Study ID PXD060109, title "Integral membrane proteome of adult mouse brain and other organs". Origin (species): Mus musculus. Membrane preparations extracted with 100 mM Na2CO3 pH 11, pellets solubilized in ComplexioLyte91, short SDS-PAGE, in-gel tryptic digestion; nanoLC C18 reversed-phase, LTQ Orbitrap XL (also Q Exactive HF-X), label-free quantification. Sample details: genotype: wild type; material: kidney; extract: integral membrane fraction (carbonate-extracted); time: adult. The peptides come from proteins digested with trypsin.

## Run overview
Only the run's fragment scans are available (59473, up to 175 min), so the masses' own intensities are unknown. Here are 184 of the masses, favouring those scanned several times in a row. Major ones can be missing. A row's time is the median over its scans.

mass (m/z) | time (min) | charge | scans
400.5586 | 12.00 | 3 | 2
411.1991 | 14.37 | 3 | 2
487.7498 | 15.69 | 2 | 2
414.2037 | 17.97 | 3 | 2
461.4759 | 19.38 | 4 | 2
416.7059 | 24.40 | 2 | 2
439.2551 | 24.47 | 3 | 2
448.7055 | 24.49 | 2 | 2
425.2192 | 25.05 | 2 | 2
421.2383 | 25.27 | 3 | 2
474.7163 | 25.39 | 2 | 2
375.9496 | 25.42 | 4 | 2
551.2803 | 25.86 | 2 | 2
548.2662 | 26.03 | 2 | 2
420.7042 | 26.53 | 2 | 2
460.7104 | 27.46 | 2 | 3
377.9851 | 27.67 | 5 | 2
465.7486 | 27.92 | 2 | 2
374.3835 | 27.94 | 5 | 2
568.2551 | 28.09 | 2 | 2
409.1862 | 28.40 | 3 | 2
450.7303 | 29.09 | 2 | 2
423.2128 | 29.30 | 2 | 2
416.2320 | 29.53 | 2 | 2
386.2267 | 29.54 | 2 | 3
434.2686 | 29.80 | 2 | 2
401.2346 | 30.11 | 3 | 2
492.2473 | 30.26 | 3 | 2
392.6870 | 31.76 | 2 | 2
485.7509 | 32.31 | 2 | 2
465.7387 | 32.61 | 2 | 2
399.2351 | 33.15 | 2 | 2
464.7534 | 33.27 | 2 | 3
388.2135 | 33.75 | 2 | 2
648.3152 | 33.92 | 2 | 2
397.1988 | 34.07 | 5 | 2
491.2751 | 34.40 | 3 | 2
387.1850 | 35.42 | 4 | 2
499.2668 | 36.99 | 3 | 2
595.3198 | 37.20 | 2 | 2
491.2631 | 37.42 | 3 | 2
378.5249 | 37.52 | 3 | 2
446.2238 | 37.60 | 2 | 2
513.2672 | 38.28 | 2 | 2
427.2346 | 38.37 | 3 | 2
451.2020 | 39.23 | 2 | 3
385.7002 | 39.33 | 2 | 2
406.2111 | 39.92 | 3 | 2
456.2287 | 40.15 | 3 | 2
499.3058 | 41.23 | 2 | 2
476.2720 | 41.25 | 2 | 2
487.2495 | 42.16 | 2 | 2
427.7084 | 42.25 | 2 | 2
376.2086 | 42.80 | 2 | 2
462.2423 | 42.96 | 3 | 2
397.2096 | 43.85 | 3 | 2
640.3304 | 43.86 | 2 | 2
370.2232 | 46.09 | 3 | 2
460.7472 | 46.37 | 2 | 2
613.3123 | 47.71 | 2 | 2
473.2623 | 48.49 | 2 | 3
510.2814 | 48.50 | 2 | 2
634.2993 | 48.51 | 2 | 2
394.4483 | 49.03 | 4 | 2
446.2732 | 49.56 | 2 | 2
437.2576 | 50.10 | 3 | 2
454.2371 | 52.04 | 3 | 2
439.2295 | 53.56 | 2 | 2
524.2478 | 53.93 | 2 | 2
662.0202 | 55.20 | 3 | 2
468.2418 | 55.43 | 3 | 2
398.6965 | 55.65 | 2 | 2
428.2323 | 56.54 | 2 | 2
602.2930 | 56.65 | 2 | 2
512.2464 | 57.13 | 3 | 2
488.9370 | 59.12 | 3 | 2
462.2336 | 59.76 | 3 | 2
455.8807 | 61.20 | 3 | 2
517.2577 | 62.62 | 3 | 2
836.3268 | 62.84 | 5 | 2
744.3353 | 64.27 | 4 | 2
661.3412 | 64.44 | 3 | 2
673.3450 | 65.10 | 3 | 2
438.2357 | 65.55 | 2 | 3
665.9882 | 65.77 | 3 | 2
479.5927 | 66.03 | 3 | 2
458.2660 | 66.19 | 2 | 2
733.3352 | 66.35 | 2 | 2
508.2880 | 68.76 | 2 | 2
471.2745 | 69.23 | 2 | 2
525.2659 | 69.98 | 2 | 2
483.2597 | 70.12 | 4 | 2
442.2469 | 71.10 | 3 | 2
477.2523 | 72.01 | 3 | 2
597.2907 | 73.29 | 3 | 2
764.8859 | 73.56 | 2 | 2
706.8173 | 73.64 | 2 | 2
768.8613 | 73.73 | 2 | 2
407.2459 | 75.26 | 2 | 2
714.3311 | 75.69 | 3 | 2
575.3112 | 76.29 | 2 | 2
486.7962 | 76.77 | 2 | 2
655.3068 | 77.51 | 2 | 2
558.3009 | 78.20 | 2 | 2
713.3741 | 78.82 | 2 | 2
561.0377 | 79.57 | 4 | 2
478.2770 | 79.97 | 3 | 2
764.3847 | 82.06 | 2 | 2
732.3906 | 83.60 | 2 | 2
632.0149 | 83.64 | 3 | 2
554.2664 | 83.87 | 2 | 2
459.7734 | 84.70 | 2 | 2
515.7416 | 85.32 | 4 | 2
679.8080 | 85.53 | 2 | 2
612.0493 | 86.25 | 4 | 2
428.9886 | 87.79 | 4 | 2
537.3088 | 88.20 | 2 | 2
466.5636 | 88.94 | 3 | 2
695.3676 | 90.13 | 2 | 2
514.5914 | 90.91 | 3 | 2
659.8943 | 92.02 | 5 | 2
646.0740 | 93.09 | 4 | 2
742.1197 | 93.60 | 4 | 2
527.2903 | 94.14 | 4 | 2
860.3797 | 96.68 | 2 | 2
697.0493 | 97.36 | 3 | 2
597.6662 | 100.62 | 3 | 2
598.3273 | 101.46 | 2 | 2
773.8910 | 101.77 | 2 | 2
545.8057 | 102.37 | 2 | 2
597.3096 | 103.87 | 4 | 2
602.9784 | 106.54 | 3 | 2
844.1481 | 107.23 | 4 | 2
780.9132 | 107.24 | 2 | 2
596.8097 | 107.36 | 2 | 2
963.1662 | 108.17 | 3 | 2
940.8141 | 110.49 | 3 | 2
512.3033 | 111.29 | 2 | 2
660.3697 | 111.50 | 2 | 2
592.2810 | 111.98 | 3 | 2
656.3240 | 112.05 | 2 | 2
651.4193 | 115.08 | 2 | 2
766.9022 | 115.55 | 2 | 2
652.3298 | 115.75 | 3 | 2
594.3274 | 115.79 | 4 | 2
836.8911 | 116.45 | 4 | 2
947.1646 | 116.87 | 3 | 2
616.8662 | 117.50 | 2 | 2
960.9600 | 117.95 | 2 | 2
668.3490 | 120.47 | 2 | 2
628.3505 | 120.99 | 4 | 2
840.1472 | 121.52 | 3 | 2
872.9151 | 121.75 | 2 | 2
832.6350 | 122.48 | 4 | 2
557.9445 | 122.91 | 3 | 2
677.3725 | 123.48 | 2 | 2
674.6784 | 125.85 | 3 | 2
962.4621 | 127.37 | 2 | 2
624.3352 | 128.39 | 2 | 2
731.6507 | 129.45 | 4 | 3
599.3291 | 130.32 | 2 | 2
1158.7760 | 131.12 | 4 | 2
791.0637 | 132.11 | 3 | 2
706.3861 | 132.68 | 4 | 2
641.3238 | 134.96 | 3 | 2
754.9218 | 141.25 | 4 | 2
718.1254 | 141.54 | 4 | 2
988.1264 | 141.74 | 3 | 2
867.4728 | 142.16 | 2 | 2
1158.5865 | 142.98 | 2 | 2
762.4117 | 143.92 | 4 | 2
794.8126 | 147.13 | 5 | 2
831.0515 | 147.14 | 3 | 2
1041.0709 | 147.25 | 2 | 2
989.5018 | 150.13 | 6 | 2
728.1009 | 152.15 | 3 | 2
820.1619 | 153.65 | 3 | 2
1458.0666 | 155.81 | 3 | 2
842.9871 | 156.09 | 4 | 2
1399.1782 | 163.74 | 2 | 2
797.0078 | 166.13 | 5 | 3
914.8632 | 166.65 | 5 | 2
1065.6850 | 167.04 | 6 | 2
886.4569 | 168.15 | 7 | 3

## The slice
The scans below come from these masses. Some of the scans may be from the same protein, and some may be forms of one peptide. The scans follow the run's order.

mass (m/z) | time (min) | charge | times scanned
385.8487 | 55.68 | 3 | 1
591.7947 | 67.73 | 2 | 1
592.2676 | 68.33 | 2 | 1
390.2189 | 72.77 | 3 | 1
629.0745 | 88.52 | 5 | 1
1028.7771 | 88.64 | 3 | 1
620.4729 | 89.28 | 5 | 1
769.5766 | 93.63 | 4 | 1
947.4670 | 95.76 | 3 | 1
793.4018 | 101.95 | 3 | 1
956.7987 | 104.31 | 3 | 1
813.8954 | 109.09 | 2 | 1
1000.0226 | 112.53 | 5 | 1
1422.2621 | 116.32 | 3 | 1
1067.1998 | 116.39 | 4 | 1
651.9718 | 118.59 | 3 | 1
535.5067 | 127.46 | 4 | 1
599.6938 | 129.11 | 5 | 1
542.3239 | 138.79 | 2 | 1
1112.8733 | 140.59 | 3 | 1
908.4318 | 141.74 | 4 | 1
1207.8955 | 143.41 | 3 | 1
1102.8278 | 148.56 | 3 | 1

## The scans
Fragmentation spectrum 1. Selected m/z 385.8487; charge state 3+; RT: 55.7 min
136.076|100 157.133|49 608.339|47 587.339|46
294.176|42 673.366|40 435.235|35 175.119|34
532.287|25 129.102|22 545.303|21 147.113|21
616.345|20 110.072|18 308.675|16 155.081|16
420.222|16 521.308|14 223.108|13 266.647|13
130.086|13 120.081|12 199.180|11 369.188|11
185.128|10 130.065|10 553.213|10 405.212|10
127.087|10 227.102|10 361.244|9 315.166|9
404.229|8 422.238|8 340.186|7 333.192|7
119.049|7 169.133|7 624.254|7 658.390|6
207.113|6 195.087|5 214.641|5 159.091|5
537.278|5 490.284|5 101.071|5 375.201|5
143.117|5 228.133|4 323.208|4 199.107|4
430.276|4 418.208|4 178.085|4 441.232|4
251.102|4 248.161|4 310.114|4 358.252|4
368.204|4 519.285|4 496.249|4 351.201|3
Top hit: GHDWGAPPYR
Confidence: very high, 99%
Protein: Sushi domain-containing protein 2 (Susd2, Q9DBX3)
Assigned peaks: y1+ at 175.119; y3+ at 435.235; y4+ at 532.287; y4++ at 266.647; b2+ at 195.087; b3+ at 310.114; b5+ at 553.213; b6+ at 624.254; y3-NH3+ at 418.208; H immonium at 110.072; Y immonium at 136.076; W immonium at 159.091

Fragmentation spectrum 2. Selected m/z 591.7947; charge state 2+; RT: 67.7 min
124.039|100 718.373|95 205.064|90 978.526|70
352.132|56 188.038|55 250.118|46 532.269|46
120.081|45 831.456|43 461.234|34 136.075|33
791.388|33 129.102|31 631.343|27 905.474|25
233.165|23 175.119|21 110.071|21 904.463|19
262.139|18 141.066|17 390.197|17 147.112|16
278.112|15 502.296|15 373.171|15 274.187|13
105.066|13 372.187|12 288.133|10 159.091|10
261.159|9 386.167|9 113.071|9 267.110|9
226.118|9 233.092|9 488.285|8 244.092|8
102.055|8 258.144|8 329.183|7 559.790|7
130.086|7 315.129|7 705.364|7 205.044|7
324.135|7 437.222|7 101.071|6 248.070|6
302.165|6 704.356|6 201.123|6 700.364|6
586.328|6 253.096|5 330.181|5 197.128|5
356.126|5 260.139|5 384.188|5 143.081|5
Top hit: GM[Oxidation]FLSVAAQDK
Confidence: very high, 99%
Protein: Sushi domain-containing protein 2 (Susd2, Q9DBX3)
Assigned peaks: y1+ at 147.112; y2+ at 262.139; y3+ at 390.197; y4+ at 461.234; y5+ at 532.269; y6+ at 631.343; y7+ at 718.373; y8+ at 831.456; y9+ at 978.526; b2+ at 205.064; b3+ at 352.132; y1-H2O+ at 129.102; y1-NH3+ at 130.086; y3-H2O+ at 372.187; y3-NH3+ at 373.171; y7-H2O+ at 700.364; b2-CH4SO+ at 141.066; b3-CH4SO+ at 288.133; a3+ at 324.135; p-CH4SO++ at 559.790; internal AA at 143.081; internal LS at 201.123; internal FL-CO at 233.165; internal QD at 244.092; internal SVA at 258.144; internal FL at 261.159; internal AQD at 315.129; internal SVAA at 329.183; internal AAQD at 386.167; Q immonium at 101.071; F immonium at 120.081

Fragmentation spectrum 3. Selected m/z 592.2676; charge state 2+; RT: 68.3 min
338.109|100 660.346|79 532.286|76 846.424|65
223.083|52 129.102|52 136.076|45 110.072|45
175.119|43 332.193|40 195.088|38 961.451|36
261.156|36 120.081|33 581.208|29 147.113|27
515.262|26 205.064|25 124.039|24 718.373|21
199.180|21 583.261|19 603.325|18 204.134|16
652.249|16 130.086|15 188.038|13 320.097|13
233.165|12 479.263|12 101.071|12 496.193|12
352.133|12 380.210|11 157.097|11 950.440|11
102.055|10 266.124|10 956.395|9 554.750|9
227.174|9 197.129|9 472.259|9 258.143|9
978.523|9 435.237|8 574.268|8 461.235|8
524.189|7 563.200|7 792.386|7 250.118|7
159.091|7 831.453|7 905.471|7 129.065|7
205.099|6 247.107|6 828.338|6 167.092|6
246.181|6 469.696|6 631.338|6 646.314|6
Relative to scan 1, the neutral mass is about 28.00 Da heavier. Shared peaks include scan 1's y1+, y3+ and y4+. Moved by the same mass: that scan's b2+ to 223.083, b3+ to 338.109, b5+ to 581.208, b6+ to 652.249.
Top hit: [Formyl]-GHDWGAPPYR
Confidence: high, 90%
Protein: Sushi domain-containing protein 2 (Susd2, Q9DBX3)
Assigned peaks: y1+ at 175.119; y3+ at 435.237; y4+ at 532.286; y5+ at 603.325; y6+ at 660.346; y7+ at 846.424; y8+ at 961.451; b2+ at 223.083; b3+ at 338.109; b4+ at 524.189; b5+ at 581.208; b6+ at 652.249; y4-NH3+ at 515.262; b3-H2O+ at 320.097; b5-H2O+ at 563.200; b8-H2O+ at 828.338; a2+ at 195.088; a4+ at 496.193; p-H2O++ at 583.261; internal GA-CO at 101.071; internal GA at 129.065; H immonium at 110.072; Y immonium at 136.076; W immonium at 159.091

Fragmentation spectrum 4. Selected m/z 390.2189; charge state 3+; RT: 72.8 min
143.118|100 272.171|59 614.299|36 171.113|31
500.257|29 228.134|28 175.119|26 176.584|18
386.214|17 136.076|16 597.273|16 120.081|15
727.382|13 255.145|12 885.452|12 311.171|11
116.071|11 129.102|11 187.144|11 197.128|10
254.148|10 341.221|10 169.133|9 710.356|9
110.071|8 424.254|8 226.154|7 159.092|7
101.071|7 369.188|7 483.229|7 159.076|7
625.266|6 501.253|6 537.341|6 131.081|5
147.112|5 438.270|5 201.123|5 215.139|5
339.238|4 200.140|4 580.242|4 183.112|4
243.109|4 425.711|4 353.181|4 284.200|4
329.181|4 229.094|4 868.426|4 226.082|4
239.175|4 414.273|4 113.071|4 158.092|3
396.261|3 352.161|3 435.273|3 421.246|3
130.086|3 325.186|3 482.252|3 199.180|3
Top hit: GLLGTLNNNPR
Confidence: very high, 99%
Protein: Sushi domain-containing protein 2 (Susd2, Q9DBX3)
Assigned peaks: y1+ at 175.119; y2+ at 272.171; y3+ at 386.214; y4+ at 500.257; y5+ at 614.299; y6+ at 727.382; y8+ at 885.452; b2+ at 171.113; b3+ at 284.200; b4+ at 341.221; y1-NH3+ at 158.092; y2-NH3+ at 255.145; y3-NH3+ at 369.188; y4-NH3+ at 483.229; y5-NH3+ at 597.273; y6-NH3+ at 710.356; y8-NH3+ at 868.426; b5-H2O+ at 424.254; b6-H2O+ at 537.341; a2+ at 143.118; internal GT-CO at 131.081; internal GT at 159.076; internal TL-CO at 187.144; internal TL-H2O at 197.128; internal LN-CO at 200.140; internal TL at 215.139; internal LN at 228.134; internal NN at 229.094; internal TLN-H2O at 311.171; internal TLN at 329.181

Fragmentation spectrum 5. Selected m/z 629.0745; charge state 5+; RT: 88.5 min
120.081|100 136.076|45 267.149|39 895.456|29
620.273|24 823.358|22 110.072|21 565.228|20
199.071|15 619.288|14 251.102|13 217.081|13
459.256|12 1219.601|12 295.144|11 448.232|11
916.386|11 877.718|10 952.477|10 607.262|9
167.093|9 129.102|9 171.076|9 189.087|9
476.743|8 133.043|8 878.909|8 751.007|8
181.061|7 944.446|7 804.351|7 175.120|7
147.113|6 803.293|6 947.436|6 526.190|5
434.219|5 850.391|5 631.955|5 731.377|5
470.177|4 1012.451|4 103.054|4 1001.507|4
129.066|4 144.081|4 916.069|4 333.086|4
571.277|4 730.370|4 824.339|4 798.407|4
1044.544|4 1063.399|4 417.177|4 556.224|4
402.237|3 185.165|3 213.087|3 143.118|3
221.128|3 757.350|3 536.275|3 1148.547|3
Top hit: FFTDYGC[Carbamidomethyl]DIEHGSVC[Carbamidomethyl]TYH[Carbamidomethyl]PGAVHC[Carbamidomethyl]VR
Confidence: moderate, 65%
Other candidates: something else (very low, 35%)
Protein: Sushi domain-containing protein 2 (Susd2, Q9DBX3), if the peptide is right
Assigned peaks: y1+ at 175.120; y3+ at 434.219; y4+ at 571.277; y7+ at 798.407; y8+ at 895.456; y8++ at 448.232; y12++ at 757.350; y14++ at 850.391; y15++ at 878.909; y16++ at 947.436; y16+++ at 631.955; y19+++ at 751.007; y20+++ at 804.351; y21+++ at 823.358; y22+++ at 877.718; y23+++ at 916.069; b2+ at 295.144; a2+ at 267.149; internal GA at 129.066; internal TD-CO at 189.087; internal TD-H2O at 199.071; internal TD at 217.081; internal GC[Carbamidomethyl]D at 333.086; H immonium at 110.072; F immonium at 120.081; C(cam) immonium at 133.043; Y immonium at 136.076

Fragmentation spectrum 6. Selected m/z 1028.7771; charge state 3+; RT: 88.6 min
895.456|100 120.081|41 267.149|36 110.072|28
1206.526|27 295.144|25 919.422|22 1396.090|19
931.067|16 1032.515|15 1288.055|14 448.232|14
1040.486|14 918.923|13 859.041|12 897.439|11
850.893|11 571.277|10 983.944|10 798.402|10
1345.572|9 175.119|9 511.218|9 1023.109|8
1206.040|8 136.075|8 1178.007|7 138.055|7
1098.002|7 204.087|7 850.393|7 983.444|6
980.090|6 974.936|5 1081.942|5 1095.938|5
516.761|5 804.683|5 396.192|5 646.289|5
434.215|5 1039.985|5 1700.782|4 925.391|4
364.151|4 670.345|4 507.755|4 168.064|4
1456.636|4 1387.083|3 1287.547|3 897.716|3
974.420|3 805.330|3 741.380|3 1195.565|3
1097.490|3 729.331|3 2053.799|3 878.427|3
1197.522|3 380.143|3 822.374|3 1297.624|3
Top hit: FFTDYGC[Carbamidomethyl]DIEHGSVC[Carbamidomethyl]TYHPGAVHC[Carbamidomethyl]VR
Confidence: very high, 99%
Protein: Sushi domain-containing protein 2 (Susd2, Q9DBX3)
Assigned peaks: y1+ at 175.119; y3+ at 434.215; y4+ at 571.277; y5+ at 670.345; y6+ at 741.380; y7+ at 798.402; y8+ at 895.456; y8++ at 448.232; y9+ at 1032.515; y9++ at 516.761; y15++ at 850.393; y16++ at 918.923; y17++ at 983.444; y18++ at 1039.985; y19++ at 1097.490; y22++ at 1287.547; b2+ at 295.144; b3+ at 396.192; b4+ at 511.218; y8-NH3+ at 878.427; y17-NH3++ at 974.936; y21-NH3++ at 1197.522; y24-NH3++ at 1387.083; a2+ at 267.149; p-NH3+++ at 1023.109; internal FTD at 364.151; internal TDY at 380.143; H immonium at 110.072; F immonium at 120.081; Y immonium at 136.075; y15++ M+1 at 850.893; y16++ M+1 at 919.422; y17++ M+1 at 983.944

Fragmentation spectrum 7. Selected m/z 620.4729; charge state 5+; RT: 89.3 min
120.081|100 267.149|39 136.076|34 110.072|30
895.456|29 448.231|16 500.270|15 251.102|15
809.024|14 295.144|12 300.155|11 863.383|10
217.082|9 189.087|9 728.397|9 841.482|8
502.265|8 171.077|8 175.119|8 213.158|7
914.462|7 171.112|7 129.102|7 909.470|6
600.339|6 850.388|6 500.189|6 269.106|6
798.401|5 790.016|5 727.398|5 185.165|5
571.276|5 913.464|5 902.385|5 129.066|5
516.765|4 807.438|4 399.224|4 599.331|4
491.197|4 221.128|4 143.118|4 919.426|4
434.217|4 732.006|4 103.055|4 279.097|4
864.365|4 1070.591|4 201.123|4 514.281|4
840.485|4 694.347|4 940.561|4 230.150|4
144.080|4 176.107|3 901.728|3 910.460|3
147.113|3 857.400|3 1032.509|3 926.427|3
Compared with scan 6, the neutral mass is about 14.02 Da heavier. Shared peaks include that scan's y3+, y4+, y7+, y8+, y8++, y9+, y9++ and y15++.
Top hit: FFTDYGC[Propionamide]DIEHGSVC[Carbamidomethyl]TYHPGAVHC[Carbamidomethyl]VR
Confidence: moderate, 70%
Other candidates: something else (very low, 30%)
Protein: Sushi domain-containing protein 2 (Susd2, Q9DBX3), if the peptide is right
Assigned peaks: y1+ at 175.119; y3+ at 434.217; y4+ at 571.276; y7+ at 798.401; y8+ at 895.456; y8++ at 448.231; y9+ at 1032.509; y9++ at 516.765; y15++ at 850.388; y19+++ at 732.006; y20+++ at 790.016; y21+++ at 809.024; y22+++ at 863.383; y23+++ at 901.728; b2+ at 295.144; a2+ at 267.149; internal GA at 129.066; internal AV-CO at 143.118; internal AV at 171.112; internal TD-CO at 189.087; internal TD at 217.082; internal DY-CO at 251.102; internal DY at 279.097; H immonium at 110.072; F immonium at 120.081; Y immonium at 136.076

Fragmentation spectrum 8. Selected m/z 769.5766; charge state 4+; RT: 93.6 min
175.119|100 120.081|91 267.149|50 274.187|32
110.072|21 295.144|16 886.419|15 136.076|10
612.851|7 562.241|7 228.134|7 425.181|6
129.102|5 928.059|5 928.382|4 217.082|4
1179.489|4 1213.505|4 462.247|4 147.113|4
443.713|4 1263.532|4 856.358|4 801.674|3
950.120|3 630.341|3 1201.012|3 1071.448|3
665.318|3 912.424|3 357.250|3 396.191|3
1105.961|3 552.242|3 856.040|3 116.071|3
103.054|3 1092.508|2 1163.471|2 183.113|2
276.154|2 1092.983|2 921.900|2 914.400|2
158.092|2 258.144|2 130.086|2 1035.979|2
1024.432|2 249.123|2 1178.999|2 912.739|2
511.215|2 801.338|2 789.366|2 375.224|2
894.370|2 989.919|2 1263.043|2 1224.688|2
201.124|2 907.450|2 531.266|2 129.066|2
Top hit: FFTDYGC[Carbamidomethyl]DIEHGSVC[Carbamidomethyl]TYHPGAVHC[Trioxidation]VR
Confidence: low, 40%
Other candidates: something else (low, 60%)
Protein: Sushi domain-containing protein 2 (Susd2, Q9DBX3), if the peptide is right
Assigned peaks: y1+ at 175.119; y2+ at 274.187; y3+ at 425.181; y4+ at 562.241; y7+ at 789.366; y8+ at 886.419; y8++ at 443.713; y16++ at 914.400; y19++ at 1092.983; y21+++ at 801.338; b2+ at 295.144; b3+ at 396.191; b4+ at 511.215; y1-NH3+ at 158.092; b20-H2O++ at 1163.471; a2+ at 267.149; internal GA at 129.066; internal TD at 217.082; internal GAV at 228.134; internal FT at 249.123; internal PGAVH at 462.247; H immonium at 110.072; F immonium at 120.081; Y immonium at 136.076; y21+++ M+1 at 801.674

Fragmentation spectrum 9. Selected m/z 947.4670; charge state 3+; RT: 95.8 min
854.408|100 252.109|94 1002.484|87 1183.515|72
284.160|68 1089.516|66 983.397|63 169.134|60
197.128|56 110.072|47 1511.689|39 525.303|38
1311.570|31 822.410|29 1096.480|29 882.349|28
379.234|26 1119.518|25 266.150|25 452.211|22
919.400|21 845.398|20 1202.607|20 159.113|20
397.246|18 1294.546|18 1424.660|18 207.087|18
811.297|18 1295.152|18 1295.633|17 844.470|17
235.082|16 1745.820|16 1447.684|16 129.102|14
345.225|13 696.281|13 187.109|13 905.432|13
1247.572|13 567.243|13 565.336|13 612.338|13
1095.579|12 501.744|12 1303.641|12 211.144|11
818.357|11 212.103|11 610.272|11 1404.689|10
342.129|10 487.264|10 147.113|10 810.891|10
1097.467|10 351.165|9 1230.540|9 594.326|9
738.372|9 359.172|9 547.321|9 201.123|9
Top hit: HNPNFKPLFPDETTLSPSQTEDVAR
Confidence: high, 90%
Protein: Sushi domain-containing protein 2 (Susd2, Q9DBX3)
Assigned peaks: y3+ at 345.225; y8+ at 905.432; y9+ at 1002.484; y9++ at 501.744; y10+ at 1089.516; y11+ at 1202.607; y12+ at 1303.641; y13+ at 1404.689; y16+ at 1745.820; y23++ at 1295.152; b2+ at 252.109; b5+ at 610.272; b6+ at 738.372; b9+ at 1095.579; b2-NH3+ at 235.082; b14-H2O++ at 810.891; internal PDE at 342.129; internal PNF at 359.172; internal PNFK at 487.264; H immonium at 110.072
Further peaks fit a co-eluting peptide: SVPVSLQSLTADEDTGM[Oxidation]K, charge 2, m/z 947.46; its peaks: y1+ at 147.113; b2+ at 187.109; b3+ at 284.160; y5+ at 567.243; y8+ at 882.349; y9+ at 983.397; y10+ at 1096.480; y11+ at 1183.515; y12+ at 1311.570; y13+ at 1424.660; y14+ at 1511.689

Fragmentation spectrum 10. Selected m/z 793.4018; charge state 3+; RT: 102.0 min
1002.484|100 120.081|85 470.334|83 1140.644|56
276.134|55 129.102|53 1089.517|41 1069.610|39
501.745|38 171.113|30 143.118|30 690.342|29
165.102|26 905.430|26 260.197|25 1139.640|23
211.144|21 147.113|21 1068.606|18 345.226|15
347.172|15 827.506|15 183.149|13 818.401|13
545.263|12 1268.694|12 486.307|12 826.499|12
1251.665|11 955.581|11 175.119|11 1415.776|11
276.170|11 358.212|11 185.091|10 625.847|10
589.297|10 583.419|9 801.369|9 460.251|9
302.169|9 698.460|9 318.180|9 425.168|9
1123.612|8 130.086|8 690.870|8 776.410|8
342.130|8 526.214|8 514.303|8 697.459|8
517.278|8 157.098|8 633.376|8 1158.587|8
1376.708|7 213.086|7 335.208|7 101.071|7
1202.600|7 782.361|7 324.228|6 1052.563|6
Relative to scan 9, this peptide measures about 462.20 Da lighter. The peaks in common include scan 9's y3+, y8+, y9+, y9++, y10+ and y11+. Shifted by that mass: that scan's b6+ to 276.170 (b2+ here), b9+ to 633.376 (b5+ here).
Top hit: FKPLFPDETTLSPSQTEDVAR
Confidence: very high, 99%
Protein: Sushi domain-containing protein 2 (Susd2, Q9DBX3)
Assigned peaks: y1+ at 175.119; y3+ at 345.226; y4+ at 460.251; y5+ at 589.297; y6+ at 690.342; y7+ at 818.401; y8+ at 905.430; y9+ at 1002.484; y9++ at 501.745; y10+ at 1089.517; y10++ at 545.263; y11+ at 1202.600; b2+ at 276.170; b4+ at 486.307; b5+ at 633.376; b12+ at 1376.708; y7-NH3+ at 801.369; b10-H2O+ at 1158.587; internal TLS at 302.169; internal PDE at 342.130; internal PLF at 358.212; Q immonium at 101.071; F immonium at 120.081

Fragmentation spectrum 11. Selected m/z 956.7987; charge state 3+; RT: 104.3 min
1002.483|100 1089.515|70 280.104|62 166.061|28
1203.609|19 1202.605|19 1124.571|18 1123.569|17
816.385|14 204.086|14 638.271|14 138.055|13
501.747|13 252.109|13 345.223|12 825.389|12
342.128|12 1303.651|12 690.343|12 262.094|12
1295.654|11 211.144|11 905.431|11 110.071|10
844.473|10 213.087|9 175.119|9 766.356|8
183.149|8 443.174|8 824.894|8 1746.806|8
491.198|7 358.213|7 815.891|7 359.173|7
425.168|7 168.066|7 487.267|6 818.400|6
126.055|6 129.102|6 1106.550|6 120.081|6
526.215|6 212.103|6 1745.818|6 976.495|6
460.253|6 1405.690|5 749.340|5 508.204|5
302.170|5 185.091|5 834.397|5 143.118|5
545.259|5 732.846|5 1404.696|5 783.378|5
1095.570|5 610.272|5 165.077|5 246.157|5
Relative to scan 9, the neutral mass is about 28.00 Da heavier. Recurring here: that scan's y8+, y9+, y9++, y10+, y11+, y12+, y13+ and y16+. Moved by the same mass: scan 9's b2+ to 280.104, b5+ to 638.271, b6+ to 766.356, b9+ to 1123.569.
Top hit: [Formyl]-HNPNFKPLFPDETTLSPSQTEDVAR
Confidence: high, 90%
Protein: Sushi domain-containing protein 2 (Susd2, Q9DBX3)
Assigned peaks: y1+ at 175.119; y2+ at 246.157; y3+ at 345.223; y4+ at 460.253; y6+ at 690.343; y7+ at 818.400; y8+ at 905.431; y9+ at 1002.483; y9++ at 501.747; y10+ at 1089.515; y10++ at 545.259; y11+ at 1202.605; y12+ at 1303.651; y13+ at 1404.696; y15++ at 824.894; y16+ at 1745.818; b1+ at 166.061; b2+ at 280.104; b4+ at 491.198; b5+ at 638.271; b6+ at 766.356; b8+ at 976.495; b9+ at 1123.569; b12++ at 732.846; b13++ at 783.378; y15-H2O++ at 815.891; y15-NH3++ at 816.385; b2-H2O+ at 262.094; b6-NH3+ at 749.340; b9-NH3+ at 1106.550; b10-NH3+ at 1203.609; b14-NH3++ at 825.389; a2+ at 252.109; a5+ at 610.272; a9+ at 1095.570; internal PL-CO at 183.149; internal SP at 185.091; internal PL at 211.144; internal NP at 212.103; internal PD at 213.087; internal TLS at 302.170; internal PDE at 342.128; internal PLF at 358.213; internal PNF at 359.173; internal PDET at 443.174; internal PNFK at 487.267; H immonium at 110.071; F immonium at 120.081; b9+ M+1 at 1124.571; y13+ M+1 at 1405.690

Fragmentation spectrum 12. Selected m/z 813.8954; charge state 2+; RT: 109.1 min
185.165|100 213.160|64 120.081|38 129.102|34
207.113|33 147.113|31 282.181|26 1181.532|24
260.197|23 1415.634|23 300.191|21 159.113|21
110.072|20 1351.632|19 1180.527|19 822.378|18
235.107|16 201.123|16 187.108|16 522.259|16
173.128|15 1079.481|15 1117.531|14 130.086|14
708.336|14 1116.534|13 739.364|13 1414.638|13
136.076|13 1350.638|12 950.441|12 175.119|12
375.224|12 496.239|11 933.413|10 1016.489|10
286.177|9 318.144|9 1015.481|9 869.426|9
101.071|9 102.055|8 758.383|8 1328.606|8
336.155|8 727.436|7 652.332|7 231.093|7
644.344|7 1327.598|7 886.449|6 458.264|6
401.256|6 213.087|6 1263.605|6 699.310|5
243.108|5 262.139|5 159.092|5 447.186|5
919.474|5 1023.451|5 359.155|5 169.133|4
Top hit: VLSFTEQNWM[Oxidation]DLK
Confidence: very high, 99%
Protein: Sushi domain-containing protein 2 (Susd2, Q9DBX3)
Assigned peaks: y1+ at 147.113; y2+ at 260.197; y3+ at 375.224; y4+ at 522.259; y5+ at 708.336; y6+ at 822.378; y7+ at 950.441; y8+ at 1079.481; y9+ at 1180.527; y10+ at 1327.598; y11+ at 1414.638; b2+ at 213.160; b3+ at 300.191; y1-H2O+ at 129.102; y1-NH3+ at 130.086; y4-CH4SO+ at 458.264; y5-CH4SO+ at 644.344; y6-CH4SO+ at 758.383; y7-NH3+ at 933.413; y8-CH4SO+ at 1015.481; y9-CH4SO+ at 1116.534; y10-CH4SO+ at 1263.605; y11-CH4SO+ at 1350.638; y11-NH3++ at 699.310; b3-H2O+ at 282.181; a2+ at 185.165; internal LS-CO at 173.128; internal LS at 201.123; internal SF-CO at 207.113; internal SF at 235.107; internal QN at 243.108; internal SFT-H2O at 318.144; internal SFT at 336.155; internal TEQ at 359.155; Q immonium at 101.071; E immonium at 102.055; F immonium at 120.081; W immonium at 159.092; y8-CH4SO+ M+1 at 1016.489; y9-CH4SO+ M+1 at 1117.531; y9+ M+1 at 1181.532; y10+ M+1 at 1328.606; y11-CH4SO+ M+1 at 1351.632

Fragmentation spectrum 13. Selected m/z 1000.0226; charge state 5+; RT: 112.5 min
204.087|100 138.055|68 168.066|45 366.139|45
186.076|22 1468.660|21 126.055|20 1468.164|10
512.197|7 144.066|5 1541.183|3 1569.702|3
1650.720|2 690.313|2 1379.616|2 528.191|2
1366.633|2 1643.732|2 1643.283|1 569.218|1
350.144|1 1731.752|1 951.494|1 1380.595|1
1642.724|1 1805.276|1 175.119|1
Top hit: no peptide assigned

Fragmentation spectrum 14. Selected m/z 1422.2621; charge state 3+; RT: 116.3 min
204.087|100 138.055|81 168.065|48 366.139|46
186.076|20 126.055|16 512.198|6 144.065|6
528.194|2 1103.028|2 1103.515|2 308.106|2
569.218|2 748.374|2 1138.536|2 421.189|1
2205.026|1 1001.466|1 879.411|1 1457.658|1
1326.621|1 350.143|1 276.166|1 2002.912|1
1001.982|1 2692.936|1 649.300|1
Top hit: FC[Carbamidomethyl]ILDVMSTGSSSVGNATR, glycosylated (about 2263 Da of glycan, composition uncertain)
Confidence: high, 90%
Protein: Sushi domain-containing protein 2 (Susd2, Q9DBX3)
Assigned peaks: y2+ at 276.166; b2+ at 308.106; b3+ at 421.189; b5+ at 649.300; b6+ at 748.374; b7+ at 879.411; HexNAc fragment oxonium at 138.055; HexNAc fragment oxonium at 144.065; HexNAc-2H2O oxonium at 168.065; HexNAc-H2O oxonium at 186.076; HexNAc oxonium at 204.087; HexHexNAc oxonium at 366.139; HexHexNAcFuc oxonium at 512.198; Hex2HexNAc oxonium at 528.194; Y0++ at 1001.466; Y1+ at 2205.026

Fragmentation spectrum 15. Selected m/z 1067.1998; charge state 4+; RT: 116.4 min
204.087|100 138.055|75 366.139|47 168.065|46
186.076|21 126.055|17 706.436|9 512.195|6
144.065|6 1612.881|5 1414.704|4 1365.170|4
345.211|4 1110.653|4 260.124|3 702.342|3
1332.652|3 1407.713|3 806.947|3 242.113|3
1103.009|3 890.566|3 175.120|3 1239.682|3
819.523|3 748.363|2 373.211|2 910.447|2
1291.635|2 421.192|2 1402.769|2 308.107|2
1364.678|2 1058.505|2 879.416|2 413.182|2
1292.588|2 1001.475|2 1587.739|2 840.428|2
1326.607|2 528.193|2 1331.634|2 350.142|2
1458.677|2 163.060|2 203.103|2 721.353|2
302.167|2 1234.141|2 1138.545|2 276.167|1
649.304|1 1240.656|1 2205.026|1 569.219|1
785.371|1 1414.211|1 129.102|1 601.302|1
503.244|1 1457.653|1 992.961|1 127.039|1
Top hit: FC[Carbamidomethyl]ILDVMSTGSSSVGNATR plus an N-glycan near 2264 Da; its composition is open
Confidence: high, 90%
Protein: Sushi domain-containing protein 2 (Susd2, Q9DBX3)
Assigned peaks: y1+ at 175.120; y2+ at 276.167; b2+ at 308.107; b3+ at 421.192; b5+ at 649.304; b6+ at 748.363; b7+ at 879.416; HexNAc fragment oxonium at 138.055; HexNAc fragment oxonium at 144.065; HexNAc-2H2O oxonium at 168.065; HexNAc-H2O oxonium at 186.076; HexNAc oxonium at 204.087; HexHexNAc oxonium at 366.139; HexHexNAcFuc oxonium at 512.195; Hex2HexNAc oxonium at 528.193; Y0++ at 1001.475; Y1++ at 1103.009; Y1+ at 2205.026

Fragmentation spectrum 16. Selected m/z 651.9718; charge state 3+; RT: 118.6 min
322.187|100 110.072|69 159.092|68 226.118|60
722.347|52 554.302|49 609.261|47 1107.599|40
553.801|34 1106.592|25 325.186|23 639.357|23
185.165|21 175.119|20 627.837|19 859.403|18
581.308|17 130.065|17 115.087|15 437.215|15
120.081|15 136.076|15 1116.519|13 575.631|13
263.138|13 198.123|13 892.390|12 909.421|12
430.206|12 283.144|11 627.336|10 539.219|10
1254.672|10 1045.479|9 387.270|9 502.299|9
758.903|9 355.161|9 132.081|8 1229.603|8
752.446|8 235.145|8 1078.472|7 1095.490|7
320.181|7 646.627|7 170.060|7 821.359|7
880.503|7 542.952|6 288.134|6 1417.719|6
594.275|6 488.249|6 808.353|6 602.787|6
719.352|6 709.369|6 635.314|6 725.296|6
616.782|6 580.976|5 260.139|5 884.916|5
Top hit: WTNDHALAWHLGDDFR
Confidence: very high, 99%
Protein: Sushi domain-containing protein 2 (Susd2, Q9DBX3)
Assigned peaks: y1+ at 175.119; y2+ at 322.187; y3+ at 437.215; y5+ at 609.261; y6+ at 722.347; y7+ at 859.403; y7++ at 430.206; y8+ at 1045.479; y9+ at 1116.519; y10+ at 1229.603; y12++ at 719.352; b2+ at 288.134; b6+ at 725.296; b8+ at 909.421; b9+ at 1095.490; b10++ at 616.782; b7-NH3+ at 821.359; b8-NH3+ at 892.390; b9-NH3+ at 1078.472; b14-NH3++ at 808.353; a2+ at 260.139; H immonium at 110.072; F immonium at 120.081; W immonium at 159.092

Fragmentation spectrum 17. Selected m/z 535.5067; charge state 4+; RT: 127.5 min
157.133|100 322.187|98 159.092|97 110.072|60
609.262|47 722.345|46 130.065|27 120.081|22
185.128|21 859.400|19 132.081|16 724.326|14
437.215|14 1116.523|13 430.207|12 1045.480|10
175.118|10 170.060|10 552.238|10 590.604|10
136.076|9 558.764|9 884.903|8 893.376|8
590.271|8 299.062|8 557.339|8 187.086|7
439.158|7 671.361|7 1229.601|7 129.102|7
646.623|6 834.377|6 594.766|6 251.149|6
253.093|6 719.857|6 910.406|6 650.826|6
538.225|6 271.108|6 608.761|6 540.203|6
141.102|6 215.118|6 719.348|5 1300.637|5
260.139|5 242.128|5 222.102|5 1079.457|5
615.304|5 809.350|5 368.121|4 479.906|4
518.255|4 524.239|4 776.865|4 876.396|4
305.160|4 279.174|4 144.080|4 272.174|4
Relative to scan 16, the neutral mass is about 185.10 Da heavier. The peaks in common include scan 16's y5+, y6+, y7+, y7++, y8+, y9+, y10+ and y12++. Shifted by that mass: that scan's b6+ to 910.406 (b8+ here).
Top hit: ALWTN[Deamidated]DHALAWHLGDDFR
Confidence: very high, 98%
Protein: Sushi domain-containing protein 2 (Susd2, Q9DBX3)
Assigned peaks: y1+ at 175.118; y2+ at 322.187; y3+ at 437.215; y4+ at 552.238; y5+ at 609.262; y6+ at 722.345; y7+ at 859.400; y7++ at 430.207; y8+ at 1045.480; y9+ at 1116.523; y9++ at 558.764; y10+ at 1229.601; y10++ at 615.304; y11+ at 1300.637; y11++ at 650.826; y12++ at 719.348; y12+++ at 479.906; y13++ at 776.865; y13+++ at 518.255; y14++ at 834.377; y15++ at 884.903; y15+++ at 590.271; b2+ at 185.128; b8+ at 910.406; y2-NH3+ at 305.160; y15-NH3++ at 876.396; b8-NH3+ at 893.376; a2+ at 157.133; internal HL at 251.149; internal DH at 253.093; internal N[Deamidated]DH at 368.121; internal N[Deamidated]DHA at 439.158; H immonium at 110.072; F immonium at 120.081; W immonium at 159.092; y15+++ M+1 at 590.604

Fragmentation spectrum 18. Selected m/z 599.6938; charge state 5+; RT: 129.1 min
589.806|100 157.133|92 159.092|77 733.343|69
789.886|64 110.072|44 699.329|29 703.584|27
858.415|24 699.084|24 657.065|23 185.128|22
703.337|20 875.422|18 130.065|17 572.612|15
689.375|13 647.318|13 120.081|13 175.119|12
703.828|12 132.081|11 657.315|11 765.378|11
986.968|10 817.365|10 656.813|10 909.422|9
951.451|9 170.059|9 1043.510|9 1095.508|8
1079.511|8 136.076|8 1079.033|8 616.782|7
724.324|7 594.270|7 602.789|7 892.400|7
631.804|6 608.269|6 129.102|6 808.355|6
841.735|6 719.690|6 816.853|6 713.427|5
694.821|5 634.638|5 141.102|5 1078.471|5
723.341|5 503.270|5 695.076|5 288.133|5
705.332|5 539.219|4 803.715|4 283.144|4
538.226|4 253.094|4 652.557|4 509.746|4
Top hit: ALWTNDHALAWHLGDDFRADSVAWAR
Confidence: very high, 99%
Protein: Sushi domain-containing protein 2 (Susd2, Q9DBX3)
Assigned peaks: y1+ at 175.119; y4+ at 503.270; y6+ at 689.375; y10++ at 589.806; y11++ at 647.318; y13++ at 733.343; y14++ at 789.886; y15++ at 858.415; y15+++ at 572.612; y16++ at 951.451; y16+++ at 634.638; y17++ at 986.968; y18++ at 1043.510; y19++ at 1079.033; y19+++ at 719.690; y21+++ at 803.715; y22+++ at 841.735; b2+ at 185.128; b8+ at 909.422; b13++ at 765.378; b8-NH3+ at 892.400; b11-NH3++ at 631.804; a2+ at 157.133; internal DH at 253.094; internal WT at 288.133; H immonium at 110.072; F immonium at 120.081; W immonium at 159.092

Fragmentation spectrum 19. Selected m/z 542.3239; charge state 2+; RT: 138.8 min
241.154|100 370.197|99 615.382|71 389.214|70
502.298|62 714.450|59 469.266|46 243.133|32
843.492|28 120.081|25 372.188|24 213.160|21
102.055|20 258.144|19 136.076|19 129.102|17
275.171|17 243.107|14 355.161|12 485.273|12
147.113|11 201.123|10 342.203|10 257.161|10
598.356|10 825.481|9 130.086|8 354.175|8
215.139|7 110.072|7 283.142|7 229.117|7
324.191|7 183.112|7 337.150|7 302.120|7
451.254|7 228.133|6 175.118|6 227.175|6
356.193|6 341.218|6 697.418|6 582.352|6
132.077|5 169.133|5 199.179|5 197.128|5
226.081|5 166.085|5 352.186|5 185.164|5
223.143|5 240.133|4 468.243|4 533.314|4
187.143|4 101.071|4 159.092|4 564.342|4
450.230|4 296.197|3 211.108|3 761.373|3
Top hit: [Formyl]-VLEVLLNQK
Confidence: high, 90%
Protein: Sushi domain-containing protein 2 (Susd2, Q9DBX3)
Assigned peaks: y1+ at 147.113; y2+ at 275.171; y3+ at 389.214; y4+ at 502.298; y5+ at 615.382; y6+ at 714.450; y7+ at 843.492; b2+ at 241.154; b3+ at 370.197; b4+ at 469.266; b5+ at 582.352; y1-H2O+ at 129.102; y1-NH3+ at 130.086; y2-H2O+ at 257.161; y2-NH3+ at 258.144; y3-NH3+ at 372.188; y4-NH3+ at 485.273; y5-NH3+ at 598.356; y6-NH3+ at 697.418; y7-H2O+ at 825.481; b2-H2O+ at 223.143; b3-H2O+ at 352.186; b4-H2O+ at 451.254; b5-H2O+ at 564.342; a2+ at 213.160; a3+ at 342.203; p-H2O++ at 533.314; internal LL-CO at 199.179; internal EV-CO at 201.123; internal EV-H2O at 211.108; internal LE-CO at 215.139; internal LL at 227.175; internal LN at 228.133; internal EV at 229.117; internal NQ at 243.107; internal LE at 243.133; internal LLN at 341.218; internal LNQ at 356.193; Q immonium at 101.071; E immonium at 102.055

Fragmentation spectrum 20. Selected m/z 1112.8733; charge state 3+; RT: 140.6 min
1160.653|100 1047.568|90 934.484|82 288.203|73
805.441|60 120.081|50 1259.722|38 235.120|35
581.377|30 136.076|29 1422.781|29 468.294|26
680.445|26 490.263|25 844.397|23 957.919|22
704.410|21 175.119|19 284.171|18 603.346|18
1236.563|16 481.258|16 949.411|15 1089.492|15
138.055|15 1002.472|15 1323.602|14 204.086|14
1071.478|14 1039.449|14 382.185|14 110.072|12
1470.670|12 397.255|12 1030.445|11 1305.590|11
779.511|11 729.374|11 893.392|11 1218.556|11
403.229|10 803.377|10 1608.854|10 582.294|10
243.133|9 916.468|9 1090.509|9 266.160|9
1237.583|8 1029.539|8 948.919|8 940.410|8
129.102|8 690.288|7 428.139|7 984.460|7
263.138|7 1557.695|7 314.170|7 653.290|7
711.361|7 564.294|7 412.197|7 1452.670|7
Top hit: PHFVTFDGTSFSFSGNGEYVLLETTLSDLR
Confidence: very high, 99%
Protein: Sushi domain-containing protein 2 (Susd2, Q9DBX3)
Assigned peaks: y1+ at 175.119; y2+ at 288.203; y3+ at 403.229; y4+ at 490.263; y5+ at 603.346; y7+ at 805.441; y8+ at 934.484; y9+ at 1047.568; y10+ at 1160.653; y11+ at 1259.722; y12+ at 1422.781; y14+ at 1608.854; b2+ at 235.120; b3+ at 382.185; b4+ at 481.258; b6+ at 729.374; b7+ at 844.397; b9+ at 1002.472; b10+ at 1089.492; b11+ at 1236.563; b12+ at 1323.602; b13+ at 1470.670; b14+ at 1557.695; b17++ at 893.392; b18++ at 957.919; b19++ at 1039.449; y8-H2O+ at 916.468; b5-H2O+ at 564.294; b6-H2O+ at 711.361; b9-H2O+ at 984.460; b10-H2O+ at 1071.478; b11-H2O+ at 1218.556; b12-H2O+ at 1305.590; b13-H2O+ at 1452.670; b18-H2O++ at 948.919; b18-NH3++ at 949.411; b19-H2O++ at 1030.445; internal LE at 243.133; internal YV at 263.138; H immonium at 110.072; F immonium at 120.081; Y immonium at 136.076

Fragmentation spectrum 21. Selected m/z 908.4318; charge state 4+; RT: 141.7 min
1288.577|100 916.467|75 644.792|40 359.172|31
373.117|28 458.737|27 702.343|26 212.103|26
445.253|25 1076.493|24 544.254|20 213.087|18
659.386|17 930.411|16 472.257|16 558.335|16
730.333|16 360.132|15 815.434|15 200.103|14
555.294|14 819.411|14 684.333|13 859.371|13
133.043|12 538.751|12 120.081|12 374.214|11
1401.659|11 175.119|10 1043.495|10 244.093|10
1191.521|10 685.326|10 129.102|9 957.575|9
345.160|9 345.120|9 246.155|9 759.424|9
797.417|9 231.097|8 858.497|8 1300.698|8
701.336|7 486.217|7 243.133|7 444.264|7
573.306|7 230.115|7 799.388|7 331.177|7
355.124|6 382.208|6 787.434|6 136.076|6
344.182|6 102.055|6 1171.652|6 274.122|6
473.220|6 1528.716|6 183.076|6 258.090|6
Top hit: AQC[Carbamidomethyl]LAWEALEDQLPNFLTELPDC[Carbamidomethyl]PC[Carbamidomethyl]TLAQAR
Confidence: very high, 99%
Protein: Sushi domain-containing protein 2 (Susd2, Q9DBX3)
Assigned peaks: y1+ at 175.119; y2+ at 246.155; y3+ at 374.214; y4+ at 445.253; y5+ at 558.335; y6+ at 659.386; y7+ at 819.411; y8+ at 916.467; y8++ at 458.737; y9+ at 1076.493; y9++ at 538.751; y10+ at 1191.521; y11+ at 1288.577; y11++ at 644.792; y12+ at 1401.659; y12++ at 701.336; b2+ at 200.103; b3+ at 360.132; b4+ at 473.220; b5+ at 544.254; b6+ at 730.333; b7+ at 859.371; b8+ at 930.411; b9+ at 1043.495; b13+ at 1528.716; b2-NH3+ at 183.076; a6+ at 702.343; internal PN at 212.103; internal PD at 213.087; internal TE at 231.097; internal LE at 243.133; internal DQ at 244.093; internal C[Carbamidomethyl]P at 258.090; internal C[Carbamidomethyl]L at 274.122; internal LTE at 344.182; internal C[Carbamidomethyl]LA at 345.160; internal PNF at 359.172; internal PDC[Carbamidomethyl] at 373.117; internal LPNF at 472.257; internal LEDQ at 486.217; internal PNFLT at 573.306; E immonium at 102.055; F immonium at 120.081; C(cam) immonium at 133.043

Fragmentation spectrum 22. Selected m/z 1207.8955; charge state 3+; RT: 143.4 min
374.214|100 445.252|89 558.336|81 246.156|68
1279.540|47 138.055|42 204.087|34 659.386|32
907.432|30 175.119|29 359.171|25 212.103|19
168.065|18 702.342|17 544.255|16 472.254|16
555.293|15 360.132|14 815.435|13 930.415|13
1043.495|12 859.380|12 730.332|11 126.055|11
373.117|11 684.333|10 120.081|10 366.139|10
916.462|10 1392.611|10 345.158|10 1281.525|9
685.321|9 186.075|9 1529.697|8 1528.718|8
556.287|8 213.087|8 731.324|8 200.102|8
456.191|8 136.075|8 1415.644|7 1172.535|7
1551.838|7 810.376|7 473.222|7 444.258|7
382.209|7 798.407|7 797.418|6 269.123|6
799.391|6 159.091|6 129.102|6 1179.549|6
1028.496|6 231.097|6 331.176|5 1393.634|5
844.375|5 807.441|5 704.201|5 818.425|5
Relative to scan 21, the neutral mass is about 9.03 Da lighter. Shared peaks include scan 21's b9+, b13+, y1+, y2+, y3+, y4+, y5+ and y6+. Moved by the same mass: that scan's y7+ to 810.376, y8+ to 907.432, y11+ to 1279.540, y12+ to 1392.611.
Top hit: AQC[Carbamidomethyl]LAWEALEDQLPNFLTELPDC[Carbamidomethyl]PC[Trioxidation]TLAQAR
Confidence: high, 90%
Protein: Sushi domain-containing protein 2 (Susd2, Q9DBX3)
Assigned peaks: y1+ at 175.119; y2+ at 246.156; y3+ at 374.214; y4+ at 445.252; y5+ at 558.336; y6+ at 659.386; y7+ at 810.376; y8+ at 907.432; y11+ at 1279.540; y12+ at 1392.611; b2+ at 200.102; b3+ at 360.132; b4+ at 473.222; b5+ at 544.255; b6+ at 730.332; b7+ at 859.380; b8+ at 930.415; b9+ at 1043.495; b10+ at 1172.535; b12+ at 1415.644; b13+ at 1528.718; b4-NH3+ at 456.191; a6+ at 702.342; internal PN at 212.103; internal PD at 213.087; internal TE at 231.097; internal C[Carbamidomethyl]LA at 345.158; internal PNF at 359.171; internal PDC[Carbamidomethyl] at 373.117; internal LPNF at 472.254; F immonium at 120.081; W immonium at 159.091

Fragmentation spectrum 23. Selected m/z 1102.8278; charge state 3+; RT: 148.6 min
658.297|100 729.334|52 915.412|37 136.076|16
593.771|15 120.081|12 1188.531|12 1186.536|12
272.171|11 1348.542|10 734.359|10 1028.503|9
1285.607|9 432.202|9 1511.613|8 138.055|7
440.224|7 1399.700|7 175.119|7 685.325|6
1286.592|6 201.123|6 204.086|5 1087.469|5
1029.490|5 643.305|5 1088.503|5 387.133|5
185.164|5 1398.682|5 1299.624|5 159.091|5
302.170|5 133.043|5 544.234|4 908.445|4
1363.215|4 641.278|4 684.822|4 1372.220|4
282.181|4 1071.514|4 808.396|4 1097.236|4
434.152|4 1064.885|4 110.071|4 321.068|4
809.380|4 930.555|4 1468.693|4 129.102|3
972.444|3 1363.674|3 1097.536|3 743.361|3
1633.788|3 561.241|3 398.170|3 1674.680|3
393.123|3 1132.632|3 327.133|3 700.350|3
Top hit: VPGMSHWLYDVISFYYC[Carbamidomethyl]C[Carbamidomethyl]LWAPEC[Carbamidomethyl]PR
Confidence: very high, 99%
Protein: Sushi domain-containing protein 2 (Susd2, Q9DBX3)
Assigned peaks: y1+ at 175.119; y2+ at 272.171; y3+ at 432.202; y4+ at 561.241; y5+ at 658.297; y6+ at 729.334; y7+ at 915.412; y8+ at 1028.503; y9+ at 1188.531; y10+ at 1348.542; y11+ at 1511.613; y12+ at 1674.680; b8+ at 908.445; b9+ at 1071.514; b10+ at 1186.536; b10++ at 593.771; b11+ at 1285.607; b11++ at 643.305; b12+ at 1398.682; b13++ at 743.361; y5-NH3+ at 641.278; b13-H2O++ at 734.359; internal IS at 201.123; internal C[Carbamidomethyl]C[Carbamidomethyl] at 321.068; internal YY at 327.133; internal PEC[Carbamidomethyl] at 387.133; internal SFY at 398.170; internal C[Carbamidomethyl]C[Carbamidomethyl]L at 434.152; H immonium at 110.071; F immonium at 120.081; C(cam) immonium at 133.043; Y immonium at 136.076; W immonium at 159.091

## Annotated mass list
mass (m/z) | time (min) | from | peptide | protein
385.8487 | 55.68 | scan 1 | GHDWGAPPYR | Susd2
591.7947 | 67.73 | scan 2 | GM[Oxidation]FLSVAAQDK | Susd2
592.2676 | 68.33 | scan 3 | [Formyl]-GHDWGAPPYR | Susd2
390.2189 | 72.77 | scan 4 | GLLGTLNNNPR | Susd2
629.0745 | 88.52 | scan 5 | FFTDYGC[Carbamidomethyl]DIEHGSVC[Carbamidomethyl]TYH[Carbamidomethyl]PGAVHC[Carbamidomethyl]VR (uncertain) | Susd2, if the peptide is right
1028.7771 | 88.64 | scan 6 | FFTDYGC[Carbamidomethyl]DIEHGSVC[Carbamidomethyl]TYHPGAVHC[Carbamidomethyl]VR | Susd2
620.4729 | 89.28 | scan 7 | FFTDYGC[Propionamide]DIEHGSVC[Carbamidomethyl]TYHPGAVHC[Carbamidomethyl]VR (uncertain) | Susd2, if the peptide is right
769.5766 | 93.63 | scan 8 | FFTDYGC[Carbamidomethyl]DIEHGSVC[Carbamidomethyl]TYHPGAVHC[Trioxidation]VR (only a guess) | Susd2, if the peptide is right
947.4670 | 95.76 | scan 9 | HNPNFKPLFPDETTLSPSQTEDVAR | Susd2
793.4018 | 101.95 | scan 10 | FKPLFPDETTLSPSQTEDVAR | Susd2
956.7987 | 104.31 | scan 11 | [Formyl]-HNPNFKPLFPDETTLSPSQTEDVAR | Susd2
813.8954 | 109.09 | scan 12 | VLSFTEQNWM[Oxidation]DLK | Susd2
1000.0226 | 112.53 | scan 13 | unknown | -
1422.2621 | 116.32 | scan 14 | FC[Carbamidomethyl]ILDVMSTGSSSVGNATR plus an N-glycan near 2263 Da; its composition is open | Susd2
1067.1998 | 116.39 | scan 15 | FC[Carbamidomethyl]ILDVMSTGSSSVGNATR carrying about 2264 Da of N-glycan of unsettled composition | Susd2
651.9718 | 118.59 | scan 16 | WTNDHALAWHLGDDFR | Susd2
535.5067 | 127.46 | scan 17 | ALWTN[Deamidated]DHALAWHLGDDFR | Susd2
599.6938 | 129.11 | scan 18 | ALWTNDHALAWHLGDDFRADSVAWAR | Susd2
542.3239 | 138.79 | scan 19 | [Formyl]-VLEVLLNQK | Susd2
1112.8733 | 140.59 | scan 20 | PHFVTFDGTSFSFSGNGEYVLLETTLSDLR | Susd2
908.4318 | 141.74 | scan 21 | AQC[Carbamidomethyl]LAWEALEDQLPNFLTELPDC[Carbamidomethyl]PC[Carbamidomethyl]TLAQAR | Susd2
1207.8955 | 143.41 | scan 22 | AQC[Carbamidomethyl]LAWEALEDQLPNFLTELPDC[Carbamidomethyl]PC[Trioxidation]TLAQAR | Susd2
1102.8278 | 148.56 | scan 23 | VPGMSHWLYDVISFYYC[Carbamidomethyl]C[Carbamidomethyl]LWAPEC[Carbamidomethyl]PR | Susd2

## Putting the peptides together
- Scans 1, 2, 3, 4, 6, 9, 10, 11, 12, 14, 15, 16, 17, 18, 19, 20, 21, 22 and 23: 15 peptides of Sushi domain-containing protein 2 (Susd2, Q9DBX3). These scans cover residues 262-318, 324-349, 386-395, 400-425, 450-479, 523-555, 591-601, 654-678 and 685-703 of its 820 residues. Scans 5, 7 and 8 may belong here too.